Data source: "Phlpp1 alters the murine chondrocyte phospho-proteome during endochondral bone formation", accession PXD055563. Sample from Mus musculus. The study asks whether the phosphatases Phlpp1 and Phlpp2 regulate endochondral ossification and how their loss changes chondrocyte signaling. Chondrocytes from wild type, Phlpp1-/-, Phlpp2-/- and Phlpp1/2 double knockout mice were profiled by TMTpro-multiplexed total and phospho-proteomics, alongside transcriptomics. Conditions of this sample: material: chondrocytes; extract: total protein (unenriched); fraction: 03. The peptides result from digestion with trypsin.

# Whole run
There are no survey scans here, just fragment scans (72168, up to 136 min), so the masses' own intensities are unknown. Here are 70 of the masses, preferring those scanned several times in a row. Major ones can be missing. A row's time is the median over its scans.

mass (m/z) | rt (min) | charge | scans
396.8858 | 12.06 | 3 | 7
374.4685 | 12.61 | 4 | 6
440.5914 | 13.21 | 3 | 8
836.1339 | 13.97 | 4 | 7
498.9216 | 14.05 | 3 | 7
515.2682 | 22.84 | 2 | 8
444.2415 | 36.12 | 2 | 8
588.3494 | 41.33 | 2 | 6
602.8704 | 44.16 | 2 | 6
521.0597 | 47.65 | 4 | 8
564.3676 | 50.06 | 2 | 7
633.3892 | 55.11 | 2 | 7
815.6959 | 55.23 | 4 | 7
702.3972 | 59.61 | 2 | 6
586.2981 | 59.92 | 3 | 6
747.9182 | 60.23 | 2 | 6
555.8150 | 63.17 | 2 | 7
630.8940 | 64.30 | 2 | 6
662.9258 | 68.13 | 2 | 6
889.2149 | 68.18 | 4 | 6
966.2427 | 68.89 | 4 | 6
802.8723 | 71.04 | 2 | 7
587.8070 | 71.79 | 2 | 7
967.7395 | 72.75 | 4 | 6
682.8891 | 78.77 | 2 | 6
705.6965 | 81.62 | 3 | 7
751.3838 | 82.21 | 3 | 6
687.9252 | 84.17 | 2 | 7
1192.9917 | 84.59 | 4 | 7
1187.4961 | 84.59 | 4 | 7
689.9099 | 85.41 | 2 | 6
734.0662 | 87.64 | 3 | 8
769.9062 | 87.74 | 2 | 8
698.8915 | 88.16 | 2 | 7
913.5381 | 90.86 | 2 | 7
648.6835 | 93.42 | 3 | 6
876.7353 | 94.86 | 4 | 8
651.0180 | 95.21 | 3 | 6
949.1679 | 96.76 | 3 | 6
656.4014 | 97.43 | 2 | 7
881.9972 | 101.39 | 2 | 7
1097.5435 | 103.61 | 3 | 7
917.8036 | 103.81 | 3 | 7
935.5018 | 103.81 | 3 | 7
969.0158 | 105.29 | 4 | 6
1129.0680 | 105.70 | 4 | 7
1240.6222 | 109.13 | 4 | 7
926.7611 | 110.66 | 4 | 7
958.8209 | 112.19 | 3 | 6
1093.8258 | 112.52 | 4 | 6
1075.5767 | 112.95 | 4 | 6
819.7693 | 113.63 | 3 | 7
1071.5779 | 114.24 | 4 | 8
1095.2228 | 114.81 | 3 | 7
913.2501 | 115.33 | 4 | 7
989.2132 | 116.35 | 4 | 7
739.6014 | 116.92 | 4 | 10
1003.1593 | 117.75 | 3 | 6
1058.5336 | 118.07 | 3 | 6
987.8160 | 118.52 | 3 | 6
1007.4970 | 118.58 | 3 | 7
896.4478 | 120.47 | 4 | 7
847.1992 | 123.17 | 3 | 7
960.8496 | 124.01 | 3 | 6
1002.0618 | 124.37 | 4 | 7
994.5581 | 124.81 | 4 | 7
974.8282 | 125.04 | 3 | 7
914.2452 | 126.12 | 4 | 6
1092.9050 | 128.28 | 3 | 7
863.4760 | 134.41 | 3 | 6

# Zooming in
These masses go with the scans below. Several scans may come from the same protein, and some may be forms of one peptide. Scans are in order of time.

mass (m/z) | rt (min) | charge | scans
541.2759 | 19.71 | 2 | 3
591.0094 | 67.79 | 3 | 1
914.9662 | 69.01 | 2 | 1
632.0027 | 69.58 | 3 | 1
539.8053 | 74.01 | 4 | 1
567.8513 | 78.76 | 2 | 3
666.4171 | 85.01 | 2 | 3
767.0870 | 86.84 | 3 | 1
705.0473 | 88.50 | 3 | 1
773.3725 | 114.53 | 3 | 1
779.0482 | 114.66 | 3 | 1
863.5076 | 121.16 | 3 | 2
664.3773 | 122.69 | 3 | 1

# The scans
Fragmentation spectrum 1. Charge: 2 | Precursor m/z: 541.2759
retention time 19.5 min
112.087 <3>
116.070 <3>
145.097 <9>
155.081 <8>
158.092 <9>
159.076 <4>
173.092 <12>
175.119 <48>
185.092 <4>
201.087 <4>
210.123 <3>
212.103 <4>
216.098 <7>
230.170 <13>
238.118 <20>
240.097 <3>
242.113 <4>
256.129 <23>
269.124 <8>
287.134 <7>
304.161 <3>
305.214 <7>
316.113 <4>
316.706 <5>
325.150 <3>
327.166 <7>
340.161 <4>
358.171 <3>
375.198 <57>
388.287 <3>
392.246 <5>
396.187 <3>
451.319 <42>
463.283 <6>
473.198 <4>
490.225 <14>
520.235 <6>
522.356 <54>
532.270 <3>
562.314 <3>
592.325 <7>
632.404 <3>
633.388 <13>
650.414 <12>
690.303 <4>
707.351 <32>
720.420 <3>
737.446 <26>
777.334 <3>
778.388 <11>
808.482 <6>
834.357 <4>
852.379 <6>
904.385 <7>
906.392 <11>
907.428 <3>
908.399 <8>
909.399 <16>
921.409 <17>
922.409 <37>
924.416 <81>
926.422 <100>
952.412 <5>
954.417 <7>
Putative peptide: [TMTpro]-SAEDAER, secure
From: Pre-mRNA-splicing factor SYF2 (Syf2, Q9D198) (or a close relative)
What each peak is: y_3 375.198, y_1 175.119, b_4 707.351, y_4 490.225, b_5 778.388, y_1-NH3 158.092, intact tag 305.214, b_3 592.325, y_2-NH3 287.134, b_2 463.283, b_1 392.246, y_6 690.303, y_4-NH3 473.198, internal AED 316.113, y_3-NH3 358.171, y_2 304.161, b_6 907.428, immonium R-NH3 112.087, p-H2O^2 532.270

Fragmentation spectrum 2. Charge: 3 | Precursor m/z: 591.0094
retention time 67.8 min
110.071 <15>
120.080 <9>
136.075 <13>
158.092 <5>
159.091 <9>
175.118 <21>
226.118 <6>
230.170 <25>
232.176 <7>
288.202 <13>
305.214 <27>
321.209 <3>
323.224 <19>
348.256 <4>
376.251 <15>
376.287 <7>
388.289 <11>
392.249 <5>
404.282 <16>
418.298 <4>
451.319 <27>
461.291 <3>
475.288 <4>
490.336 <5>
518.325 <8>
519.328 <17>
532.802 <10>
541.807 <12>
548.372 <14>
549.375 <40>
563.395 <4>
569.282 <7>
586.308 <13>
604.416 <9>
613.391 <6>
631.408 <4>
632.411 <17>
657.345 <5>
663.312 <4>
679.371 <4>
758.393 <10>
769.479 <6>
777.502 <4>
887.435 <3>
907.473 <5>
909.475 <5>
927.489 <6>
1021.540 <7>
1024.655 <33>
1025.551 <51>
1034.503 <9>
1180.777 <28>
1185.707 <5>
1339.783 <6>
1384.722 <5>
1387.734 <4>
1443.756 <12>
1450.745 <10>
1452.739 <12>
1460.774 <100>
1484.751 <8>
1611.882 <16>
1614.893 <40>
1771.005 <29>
Putative peptide: [TMTpro]-K[TMTpro]FETAPGAWR, probable
From: Ubiquitin-associated protein 2-like (Ubap2l, Q80X50)
What each peak is: p 1771.005, intact tag 305.214, y_1 175.118, y_5 586.308, y_7 758.393, immonium F 120.080, immonium W 159.091, y_9 1034.503, y_5-NH3 569.282, b_7 1339.783, y_1-NH3 158.092, b_5 1185.707, y_6 657.345, y_8 887.435

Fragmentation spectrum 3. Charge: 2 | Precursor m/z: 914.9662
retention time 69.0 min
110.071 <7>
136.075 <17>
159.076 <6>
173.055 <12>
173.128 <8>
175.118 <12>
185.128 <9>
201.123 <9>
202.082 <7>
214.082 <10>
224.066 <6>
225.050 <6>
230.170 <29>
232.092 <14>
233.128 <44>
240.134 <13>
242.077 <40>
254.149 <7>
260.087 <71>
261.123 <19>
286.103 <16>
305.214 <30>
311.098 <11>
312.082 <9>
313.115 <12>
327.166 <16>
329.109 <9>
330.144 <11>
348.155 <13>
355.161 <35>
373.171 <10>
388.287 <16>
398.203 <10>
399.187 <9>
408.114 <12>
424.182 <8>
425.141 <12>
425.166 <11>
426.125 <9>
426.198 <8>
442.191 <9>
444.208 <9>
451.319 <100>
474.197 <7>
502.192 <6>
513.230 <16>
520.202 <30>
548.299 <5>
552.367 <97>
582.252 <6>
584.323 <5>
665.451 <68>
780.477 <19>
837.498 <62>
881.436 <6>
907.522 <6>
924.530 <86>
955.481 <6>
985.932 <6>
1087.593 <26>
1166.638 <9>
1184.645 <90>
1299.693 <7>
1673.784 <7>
Putative peptide: DGSLASNPYSGDLTK[TMTpro], secure
From: Ubiquitin-associated protein 2-like (Ubap2l, Q80X50)
What each peak is: y_1 451.319, y_2 552.367, y_8 1184.645, y_6 924.530, b_3 260.087, y_3 665.451, y_5 837.498, internal PY-CO 233.128, b_3-H2O 242.077, b_4-H2O 355.161, internal PYSGD 520.202, intact tag 305.214, y_7 1087.593, internal PY 261.123, y_4 780.477, immonium Y 136.075, b_6-H2O 513.230, a_3 232.092, internal PYS 348.155, b_2 173.055, internal PYS-H2O 330.144, b_4 373.171, internal SL 201.123, internal LA 185.128, b_5 444.208, y_8-H2O 1166.638, b_5-H2O 426.198, internal SL-CO 173.128, internal SN 202.082, internal AS 159.076

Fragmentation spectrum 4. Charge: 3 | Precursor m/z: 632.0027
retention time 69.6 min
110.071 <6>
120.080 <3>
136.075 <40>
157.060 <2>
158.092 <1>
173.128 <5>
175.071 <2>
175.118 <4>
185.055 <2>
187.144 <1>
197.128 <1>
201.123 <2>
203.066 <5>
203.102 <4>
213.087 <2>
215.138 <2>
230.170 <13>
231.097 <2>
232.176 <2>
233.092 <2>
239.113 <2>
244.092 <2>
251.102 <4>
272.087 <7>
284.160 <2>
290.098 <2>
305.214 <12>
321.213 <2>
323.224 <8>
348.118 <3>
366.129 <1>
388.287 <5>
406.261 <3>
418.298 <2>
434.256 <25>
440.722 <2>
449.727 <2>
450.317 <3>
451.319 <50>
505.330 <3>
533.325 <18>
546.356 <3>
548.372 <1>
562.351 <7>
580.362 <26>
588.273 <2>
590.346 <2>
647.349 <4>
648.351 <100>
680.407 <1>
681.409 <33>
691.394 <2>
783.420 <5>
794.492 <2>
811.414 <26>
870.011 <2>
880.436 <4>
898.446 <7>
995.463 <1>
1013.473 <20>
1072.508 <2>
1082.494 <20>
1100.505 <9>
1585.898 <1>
Putative peptide: [TMTpro]-EVDYSDSLTEK[TMTpro], secure
From: SWI/SNF-related matrix-associated actin-dependent regulator of chromatin subfamily A member 4 (Smarca4, Q3TKT4)
What each peak is: b_3 648.351, y_1 451.319, immonium Y 136.075, y_3 681.409, b_4 811.414, y_2 580.362, b_1 434.256, b_6 1013.473, b_7-H2O 1082.494, b_2 533.325, intact tag 305.214, b_7 1100.505, b_5 898.446, y_2-H2O 562.351, internal SDS-H2O 272.087, a_4 783.420, internal SL-CO 173.128, internal SD 203.066, internal YS 251.102, b_5-H2O 880.436, internal TE-CO 203.102, internal DYS-H2O 348.118, a_1 406.261, a_2 505.330, internal SD-H2O 185.055, internal YS-H2O 233.092, internal TE 231.097, internal SD-CO 175.071, y_4 794.492, a_7 1072.508, internal TE-H2O 213.087, internal SDS 290.098, internal LT 215.138, internal SL 201.123, internal LT-H2O 197.128, internal DYS 366.129, internal LT-CO 187.144, b_6-H2O 995.463

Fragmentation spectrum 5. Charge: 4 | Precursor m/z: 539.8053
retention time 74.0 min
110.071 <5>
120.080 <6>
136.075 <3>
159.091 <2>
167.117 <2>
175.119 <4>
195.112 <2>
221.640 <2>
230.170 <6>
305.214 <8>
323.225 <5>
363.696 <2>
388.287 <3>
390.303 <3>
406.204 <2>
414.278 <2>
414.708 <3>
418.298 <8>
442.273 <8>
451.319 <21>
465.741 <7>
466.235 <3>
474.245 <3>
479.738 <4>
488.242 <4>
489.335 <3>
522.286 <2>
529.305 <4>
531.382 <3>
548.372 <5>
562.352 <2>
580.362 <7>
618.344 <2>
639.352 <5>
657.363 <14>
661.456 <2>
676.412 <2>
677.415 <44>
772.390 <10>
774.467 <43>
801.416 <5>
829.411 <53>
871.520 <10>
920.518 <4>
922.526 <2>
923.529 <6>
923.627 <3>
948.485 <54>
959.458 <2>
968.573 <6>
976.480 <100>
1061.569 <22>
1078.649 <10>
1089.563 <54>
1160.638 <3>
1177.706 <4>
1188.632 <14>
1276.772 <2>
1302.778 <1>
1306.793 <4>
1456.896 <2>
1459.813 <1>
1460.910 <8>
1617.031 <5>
Putative peptide: [TMTpro]-HSQN[Deamidated]GFIVPPPPEK[TMTpro], secure
From: Sorting nexin-1 (Snx1, Q9WV80)
What each peak is: b_6 976.480, a_6 948.485, b_7 1089.563, b_5 829.411, y_3 677.415, y_4 774.467, a_7 1061.569, y_1 451.319, b_3 657.363, b_8 1188.632, b_4 772.390, y_5 871.520, b_1 442.273, intact tag 305.214, y_2 580.362, immonium F 120.080, y_6 968.573, a_5 801.416, b_3-H2O 639.352, immonium H 110.071, b_2 529.305, b_6-H2O^2 479.738, a_8 1160.638, internal PP 195.112, internal PP-CO 167.117, b_1^2 221.640, b_6-NH3 959.458, b_5-H2O^2 406.204, y_2-H2O 562.352, a_1 414.278

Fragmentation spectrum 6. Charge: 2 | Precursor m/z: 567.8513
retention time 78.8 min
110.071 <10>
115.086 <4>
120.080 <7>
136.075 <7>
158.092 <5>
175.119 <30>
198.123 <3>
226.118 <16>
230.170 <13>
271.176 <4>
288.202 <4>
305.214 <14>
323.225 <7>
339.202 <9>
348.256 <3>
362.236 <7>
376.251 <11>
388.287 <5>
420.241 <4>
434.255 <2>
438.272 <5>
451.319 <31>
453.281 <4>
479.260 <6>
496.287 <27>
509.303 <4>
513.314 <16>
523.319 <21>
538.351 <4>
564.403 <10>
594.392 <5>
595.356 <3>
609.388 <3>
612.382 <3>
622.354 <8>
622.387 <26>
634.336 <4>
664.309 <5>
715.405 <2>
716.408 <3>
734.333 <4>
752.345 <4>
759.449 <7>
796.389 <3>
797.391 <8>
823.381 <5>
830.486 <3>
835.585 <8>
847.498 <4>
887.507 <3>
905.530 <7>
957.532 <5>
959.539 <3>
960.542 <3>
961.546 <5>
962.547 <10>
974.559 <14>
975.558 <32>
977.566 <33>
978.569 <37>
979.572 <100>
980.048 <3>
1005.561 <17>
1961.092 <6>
Putative peptide: [TMTpro]-AFVPQLR, secure
From: SWI/SNF-related matrix-associated actin-dependent regulator of chromatin subfamily A member 4 (Smarca4, Q3TKT4)
What each peak is: y_1 175.119, y_4-NH3 496.287, b_3 622.387, b_2 523.319, y_4 513.314, intact tag 305.214, b_1 376.251, internal PQL 339.202, immonium F 120.080, y_6 759.449, a_3 594.392, y_1-NH3 158.092, internal VPQL 438.272, b_5 847.498, y_2-NH3 271.176, y_2 288.202, y_5-NH3 595.356, a_1 348.256, y_5 612.382

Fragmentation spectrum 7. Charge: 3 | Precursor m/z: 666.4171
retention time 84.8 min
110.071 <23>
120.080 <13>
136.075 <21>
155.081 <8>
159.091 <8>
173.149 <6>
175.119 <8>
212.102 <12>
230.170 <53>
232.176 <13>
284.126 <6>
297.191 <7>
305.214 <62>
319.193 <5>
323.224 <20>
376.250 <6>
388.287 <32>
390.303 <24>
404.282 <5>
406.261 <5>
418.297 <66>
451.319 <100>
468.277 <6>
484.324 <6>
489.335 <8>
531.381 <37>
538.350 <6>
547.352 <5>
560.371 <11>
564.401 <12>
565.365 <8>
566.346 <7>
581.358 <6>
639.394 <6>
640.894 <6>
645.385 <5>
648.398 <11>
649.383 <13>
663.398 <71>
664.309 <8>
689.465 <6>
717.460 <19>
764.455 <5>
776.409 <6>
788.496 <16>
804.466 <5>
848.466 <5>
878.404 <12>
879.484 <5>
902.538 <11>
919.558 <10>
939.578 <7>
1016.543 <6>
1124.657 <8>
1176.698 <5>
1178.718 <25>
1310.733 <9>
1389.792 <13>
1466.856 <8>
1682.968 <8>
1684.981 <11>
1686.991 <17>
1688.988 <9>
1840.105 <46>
Putative peptide: [TMTpro]-LLWANK[TMTpro]PDK[TMTpro], secure
From: Sorting nexin-1 (Snx1, Q9WV80)
What each peak is: y_1 451.319, y_3 663.398, b_1 418.297, intact tag 305.214, b_2 531.381, a_1 390.303, b_3 717.460, b_4 788.496, b_5 902.538, immonium W 159.091, y_7 1466.856, y_2 566.346, a_3 689.465, y_6^2 640.894, internal WANK[TMTpro] 804.466, y_3-H2O 645.385

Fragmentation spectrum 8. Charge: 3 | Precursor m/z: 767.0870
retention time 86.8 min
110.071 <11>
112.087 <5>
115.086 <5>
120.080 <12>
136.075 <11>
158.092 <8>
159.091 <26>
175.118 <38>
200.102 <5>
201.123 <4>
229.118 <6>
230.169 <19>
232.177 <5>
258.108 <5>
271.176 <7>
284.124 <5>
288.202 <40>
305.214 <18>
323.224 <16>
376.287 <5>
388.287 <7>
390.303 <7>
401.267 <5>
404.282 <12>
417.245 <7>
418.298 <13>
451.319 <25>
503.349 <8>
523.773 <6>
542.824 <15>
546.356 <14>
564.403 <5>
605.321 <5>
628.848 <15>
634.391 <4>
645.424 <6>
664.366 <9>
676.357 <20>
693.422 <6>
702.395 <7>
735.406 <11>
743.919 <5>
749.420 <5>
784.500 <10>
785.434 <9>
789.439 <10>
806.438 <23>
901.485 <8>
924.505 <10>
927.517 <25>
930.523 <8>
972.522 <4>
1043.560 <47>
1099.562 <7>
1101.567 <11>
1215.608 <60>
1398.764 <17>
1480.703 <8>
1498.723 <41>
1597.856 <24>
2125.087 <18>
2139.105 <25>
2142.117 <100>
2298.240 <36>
Putative peptide: [TMTpro]-LQVRPADGDAAAQWVEIR, secure
From: D-aminoacyl-tRNA deacylase 2 (Dtd2, Q8BHA3)
What each peak is: y_11 1215.608, y_9 1043.560, y_14 1498.723, y_2 288.202, y_1 175.118, immonium W 159.091, b_13 1597.856, intact tag 305.214, b_11 1398.764, b_9^2 628.848, b_7^2 542.824, b_2 546.356, b_1 418.298, b_12^2 735.406, b_4-NH3 784.500, b_10^2 664.366, y_7 901.485, y_1-NH3 158.092, y_14-H2O 1480.703, y_5 702.395, y_3 417.245, a_1 390.303, y_2-NH3 271.176, internal VE 229.118, b_3 645.424, b_4^2 401.267, internal PAD 284.124, immonium R-NH3 112.087, internal AQ 200.102, internal DAA 258.108, internal VE-CO 201.123, y_8 972.522

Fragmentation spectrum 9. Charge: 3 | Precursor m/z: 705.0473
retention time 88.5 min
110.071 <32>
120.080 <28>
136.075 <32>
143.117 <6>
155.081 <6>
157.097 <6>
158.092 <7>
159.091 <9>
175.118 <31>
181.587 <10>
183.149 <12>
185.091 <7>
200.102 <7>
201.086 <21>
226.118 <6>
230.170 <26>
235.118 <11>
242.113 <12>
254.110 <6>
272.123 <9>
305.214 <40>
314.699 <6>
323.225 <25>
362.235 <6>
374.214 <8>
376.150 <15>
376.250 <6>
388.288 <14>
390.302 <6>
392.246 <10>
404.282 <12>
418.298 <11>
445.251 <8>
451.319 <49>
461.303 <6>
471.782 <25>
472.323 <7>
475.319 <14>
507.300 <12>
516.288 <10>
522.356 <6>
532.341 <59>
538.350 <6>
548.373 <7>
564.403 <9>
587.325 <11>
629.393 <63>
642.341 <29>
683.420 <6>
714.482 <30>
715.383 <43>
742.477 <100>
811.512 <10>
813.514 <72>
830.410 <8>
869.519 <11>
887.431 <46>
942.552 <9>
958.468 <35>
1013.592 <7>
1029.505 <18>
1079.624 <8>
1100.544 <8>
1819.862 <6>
Putative peptide: [TMTpro]-GLGPLAEAAAAGDGAAAAGAAR, secure
From: Striatin (Strn, O55106)
What each peak is: b_5 742.477, b_6 813.514, b_4 629.393, b_3 532.341, y_11 887.431, y_9 715.383, intact tag 305.214, y_12 958.468, y_1 175.118, a_5 714.482, internal AE 201.086, y_13 1029.505, b_2 475.319, y_7 587.325, y_6 516.288, b_7 942.552, internal AEA 272.123, y_4 374.214, y_5 445.251, y_14 1100.544, y_10 830.410, internal AAG 200.102, y_1-NH3 158.092, b_8 1013.592, b_1 362.235, internal GP 155.081

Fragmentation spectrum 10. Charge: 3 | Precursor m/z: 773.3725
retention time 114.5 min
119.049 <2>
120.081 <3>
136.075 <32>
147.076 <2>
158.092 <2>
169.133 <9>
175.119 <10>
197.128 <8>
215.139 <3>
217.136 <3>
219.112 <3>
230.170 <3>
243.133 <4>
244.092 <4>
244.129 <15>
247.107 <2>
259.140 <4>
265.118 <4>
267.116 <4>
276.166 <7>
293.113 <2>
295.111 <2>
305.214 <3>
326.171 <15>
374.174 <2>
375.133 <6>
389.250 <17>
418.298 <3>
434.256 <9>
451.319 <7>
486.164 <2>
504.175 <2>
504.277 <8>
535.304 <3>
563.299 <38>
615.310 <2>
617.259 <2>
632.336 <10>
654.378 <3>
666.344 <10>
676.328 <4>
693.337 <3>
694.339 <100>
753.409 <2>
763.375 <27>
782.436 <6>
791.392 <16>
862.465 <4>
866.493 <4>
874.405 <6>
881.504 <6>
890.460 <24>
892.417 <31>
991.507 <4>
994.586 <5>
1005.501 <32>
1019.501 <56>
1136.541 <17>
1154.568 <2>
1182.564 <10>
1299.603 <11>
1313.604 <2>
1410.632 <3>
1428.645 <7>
Putative peptide: [TMTpro]-EEMPVEYMLEMQDITR, secure
From: Beta-hexosaminidase subunit alpha (Hexa, P29416)
What each peak is: b_3 694.339, b_6 1019.501, b_2 563.299, y_8 1005.501, immonium Y 136.075, y_7 892.417, y_6 763.375, b_5 890.460, y_9 1136.541, y_3 389.250, b_4 791.392, internal PVE 326.171, y_4-NH3^2 244.129, y_10 1299.603, y_5 632.336, y_1 175.119, b_7 1182.564, a_3 666.344, b_1 434.256, internal PV-CO 169.133, y_4 504.277, internal PV 197.128, y_2 276.166, y_11 1428.645, internal MQD 375.133, y_7-H2O 874.405, a_5 862.465, a_6 991.507, internal YM-CO 267.116, internal QD 244.092, y_2-NH3 259.140, internal EY-CO 265.118, b_3-H2O 676.328, internal LE 243.133, a_2 535.304, intact tag 305.214, y_11-H2O 1410.632, internal IT 215.139, y_5-NH3 615.310, y_1-NH3 158.092, internal MLE 374.174, internal EY 293.113, b_8 1313.604, internal YM 295.111, a_7 1154.568, internal EMQD 504.175

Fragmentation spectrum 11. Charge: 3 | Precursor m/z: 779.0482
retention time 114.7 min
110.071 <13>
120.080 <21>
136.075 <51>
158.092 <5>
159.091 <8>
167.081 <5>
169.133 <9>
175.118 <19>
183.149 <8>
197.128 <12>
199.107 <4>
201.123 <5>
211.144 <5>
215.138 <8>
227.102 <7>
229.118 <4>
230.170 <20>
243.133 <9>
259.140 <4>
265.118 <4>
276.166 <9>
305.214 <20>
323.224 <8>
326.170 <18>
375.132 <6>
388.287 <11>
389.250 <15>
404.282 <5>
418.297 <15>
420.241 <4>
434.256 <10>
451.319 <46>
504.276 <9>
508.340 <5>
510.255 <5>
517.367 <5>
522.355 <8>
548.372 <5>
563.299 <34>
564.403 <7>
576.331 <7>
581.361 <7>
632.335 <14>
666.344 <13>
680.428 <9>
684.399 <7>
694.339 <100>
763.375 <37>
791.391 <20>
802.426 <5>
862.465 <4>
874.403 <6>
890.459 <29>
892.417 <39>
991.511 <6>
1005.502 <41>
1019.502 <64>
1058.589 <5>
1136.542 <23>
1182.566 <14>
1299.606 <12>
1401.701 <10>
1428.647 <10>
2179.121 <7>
Putative peptide: [TMTpro]-EEMPVEYM[Oxidation]LEMQDITR selected as M+1, probable
From: Beta-hexosaminidase subunit alpha (Hexa, P29416)
What each peak is: b_3 694.339, b_6 1019.502, immonium Y 136.075, y_8 1005.502, y_7 892.417, y_6 763.375, b_2 563.299, b_5 890.459, intact tag 305.214, b_4 791.391, y_1 175.118, internal PVE 326.170, y_3 389.250, b_7 1182.566, y_5 632.335, a_3 666.344, internal PV 197.128, b_1 434.256, y_4 504.276, y_2 276.166, internal PV-CO 169.133, internal LE 243.133, internal IT 215.138, y_7-H2O 874.403, a_6 991.511, internal MQD 375.132, internal VE-CO 201.123, y_1-NH3 158.092, internal VE 229.118, a_5 862.465, y_2-NH3 259.140

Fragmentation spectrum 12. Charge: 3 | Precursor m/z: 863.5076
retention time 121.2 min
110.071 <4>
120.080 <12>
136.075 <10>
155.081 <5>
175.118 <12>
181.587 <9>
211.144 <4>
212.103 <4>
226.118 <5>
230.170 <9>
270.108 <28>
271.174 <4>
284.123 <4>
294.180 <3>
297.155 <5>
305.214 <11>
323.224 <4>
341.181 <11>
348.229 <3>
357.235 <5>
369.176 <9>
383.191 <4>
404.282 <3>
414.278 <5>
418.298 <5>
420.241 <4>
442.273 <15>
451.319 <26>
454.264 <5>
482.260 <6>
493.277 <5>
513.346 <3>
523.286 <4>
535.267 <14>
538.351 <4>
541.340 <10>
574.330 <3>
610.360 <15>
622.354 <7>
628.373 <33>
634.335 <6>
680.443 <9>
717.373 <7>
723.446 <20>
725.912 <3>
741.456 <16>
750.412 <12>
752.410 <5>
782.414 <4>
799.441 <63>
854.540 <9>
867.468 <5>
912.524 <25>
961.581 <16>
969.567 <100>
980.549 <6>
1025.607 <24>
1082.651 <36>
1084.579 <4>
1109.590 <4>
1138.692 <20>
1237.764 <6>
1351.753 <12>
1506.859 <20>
Putative peptide: [TMTpro]-HVSILDLPGDVLIIPQATLGGR, secure
From: D-aminoacyl-tRNA deacylase 2 (Dtd2, Q8BHA3)
What each peak is: b_6 969.567, y_8 799.441, b_7 1082.651, b_3 628.373, internal PGD 270.108, y_9 912.524, y_10 1025.607, y_15 1506.859, y_11 1138.692, b_4-H2O 723.446, b_4 741.456, b_1 442.273, b_3-H2O 610.360, b_10 1351.753, y_1 175.118, intact tag 305.214, b_2 541.340, b_5 854.540, internal PGDV 369.176, y_12 1237.764, internal PGDVL 482.260, a_1 414.278, internal PQA 297.155, internal PG 155.081, internal PQ 226.118, immonium H 110.071, b_2^2 271.174, internal DLPG 383.191, internal LP 211.144, y_8-NH3 782.414, y_6 574.330, b_11^2 725.912, a_2 513.346

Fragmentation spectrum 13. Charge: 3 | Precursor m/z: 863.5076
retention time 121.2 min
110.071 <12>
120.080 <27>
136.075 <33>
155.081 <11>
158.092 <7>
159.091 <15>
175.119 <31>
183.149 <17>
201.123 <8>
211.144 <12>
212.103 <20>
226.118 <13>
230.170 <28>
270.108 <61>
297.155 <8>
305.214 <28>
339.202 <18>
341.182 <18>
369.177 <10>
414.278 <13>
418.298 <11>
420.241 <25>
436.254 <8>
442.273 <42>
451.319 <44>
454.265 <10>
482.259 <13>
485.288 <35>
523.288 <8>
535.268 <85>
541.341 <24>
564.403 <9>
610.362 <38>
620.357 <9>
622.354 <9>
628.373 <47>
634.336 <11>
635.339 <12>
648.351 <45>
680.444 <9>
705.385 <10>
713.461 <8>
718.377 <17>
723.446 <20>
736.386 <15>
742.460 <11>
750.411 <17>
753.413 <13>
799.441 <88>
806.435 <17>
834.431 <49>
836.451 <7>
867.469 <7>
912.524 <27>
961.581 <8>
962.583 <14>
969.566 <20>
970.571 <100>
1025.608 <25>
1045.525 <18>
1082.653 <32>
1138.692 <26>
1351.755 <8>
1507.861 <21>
Same precursor as scan 12 and at about the same time. Recurring here: that scan's b_6, b_7, b_10, y_1, y_8, y_9, y_10 and y_11.
Putative peptide: [TMTpro]-HVSILDLPGDVLIIPQATLGGR, secure
From: D-aminoacyl-tRNA deacylase 2 (Dtd2, Q8BHA3)
What each peak is: y_8 799.441, internal PGD 270.108, b_3 628.373, b_1 442.273, b_3-H2O 610.362, b_6^2 485.288, b_7 1082.653, y_1 175.119, intact tag 305.214, y_9 912.524, y_11 1138.692, y_10 1025.608, b_2 541.341, b_6 969.566, b_4-H2O 723.446, internal IPQ 339.202, a_1 414.278, internal PGDVL 482.259, immonium H 110.071, internal PGDV 369.177, internal PQA 297.155, b_10 1351.755, y_1-NH3 158.092

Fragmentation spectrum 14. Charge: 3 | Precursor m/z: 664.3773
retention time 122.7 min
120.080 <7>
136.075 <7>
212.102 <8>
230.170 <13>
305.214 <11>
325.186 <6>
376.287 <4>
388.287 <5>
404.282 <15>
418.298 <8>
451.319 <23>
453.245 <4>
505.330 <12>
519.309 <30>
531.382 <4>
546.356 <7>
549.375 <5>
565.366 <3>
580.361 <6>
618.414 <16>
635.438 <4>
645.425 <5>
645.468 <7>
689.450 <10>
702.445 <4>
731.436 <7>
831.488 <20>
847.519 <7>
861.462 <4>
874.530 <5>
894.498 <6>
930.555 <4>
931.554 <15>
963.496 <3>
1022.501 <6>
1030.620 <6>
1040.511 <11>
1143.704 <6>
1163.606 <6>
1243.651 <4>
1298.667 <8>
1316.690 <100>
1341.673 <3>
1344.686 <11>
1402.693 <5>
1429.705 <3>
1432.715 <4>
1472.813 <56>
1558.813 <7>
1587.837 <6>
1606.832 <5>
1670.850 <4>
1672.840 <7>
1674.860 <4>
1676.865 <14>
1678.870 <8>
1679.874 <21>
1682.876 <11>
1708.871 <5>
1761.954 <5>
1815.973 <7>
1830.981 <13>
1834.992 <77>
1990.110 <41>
Putative peptide: not identified

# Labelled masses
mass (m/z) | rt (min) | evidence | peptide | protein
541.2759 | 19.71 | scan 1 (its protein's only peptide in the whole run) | [TMTpro]-SAEDAER | Syf2 (or a close relative) (rests on one peptide)
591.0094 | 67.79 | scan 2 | [TMTpro]-K[TMTpro]FETAPGAWR | Ubap2l
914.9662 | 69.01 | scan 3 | DGSLASNPYSGDLTK[TMTpro] | Ubap2l
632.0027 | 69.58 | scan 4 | [TMTpro]-EVDYSDSLTEK[TMTpro] | Smarca4
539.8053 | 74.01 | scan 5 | [TMTpro]-HSQN[Deamidated]GFIVPPPPEK[TMTpro] | Snx1
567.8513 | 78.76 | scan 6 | [TMTpro]-AFVPQLR | Smarca4
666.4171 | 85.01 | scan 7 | [TMTpro]-LLWANK[TMTpro]PDK[TMTpro] | Snx1
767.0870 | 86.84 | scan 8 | [TMTpro]-LQVRPADGDAAAQWVEIR | Dtd2
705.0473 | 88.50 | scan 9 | [TMTpro]-GLGPLAEAAAAGDGAAAAGAAR | Strn
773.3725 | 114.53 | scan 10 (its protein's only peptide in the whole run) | [TMTpro]-EEMPVEYMLEMQDITR | Hexa (rests on one peptide)
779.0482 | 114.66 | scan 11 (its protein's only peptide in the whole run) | [TMTpro]-EEMPVEYM[Oxidation]LEMQDITR selected as M+1 | Hexa (rests on one peptide)
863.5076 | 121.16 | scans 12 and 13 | [TMTpro]-HVSILDLPGDVLIIPQATLGGR | Dtd2
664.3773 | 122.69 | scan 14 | unknown | -

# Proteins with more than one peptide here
- Scans 2 and 3: 2 peptides of Ubiquitin-associated protein 2-like (Ubap2l, Q80X50). These scans cover residues 249-258 and 870-884 of its 1107 residues.
- Scans 4 and 6: 2 peptides of SWI/SNF-related matrix-associated actin-dependent regulator of chromatin subfamily A member 4 (Smarca4, Q3TKT4). These scans cover residues 843-849 and 1343-1353 of its 1613 residues.
- Scans 5 and 7: 2 peptides of Sorting nexin-1 (Snx1, Q9WV80). These scans cover residues 201-214 and 437-445 of its 522 residues.
- Scans 8, 12 and 13: 2 peptides of D-aminoacyl-tRNA deacylase 2 (Dtd2, Q8BHA3). These scans cover residues 22-39 and 77-98 of its 168 residues.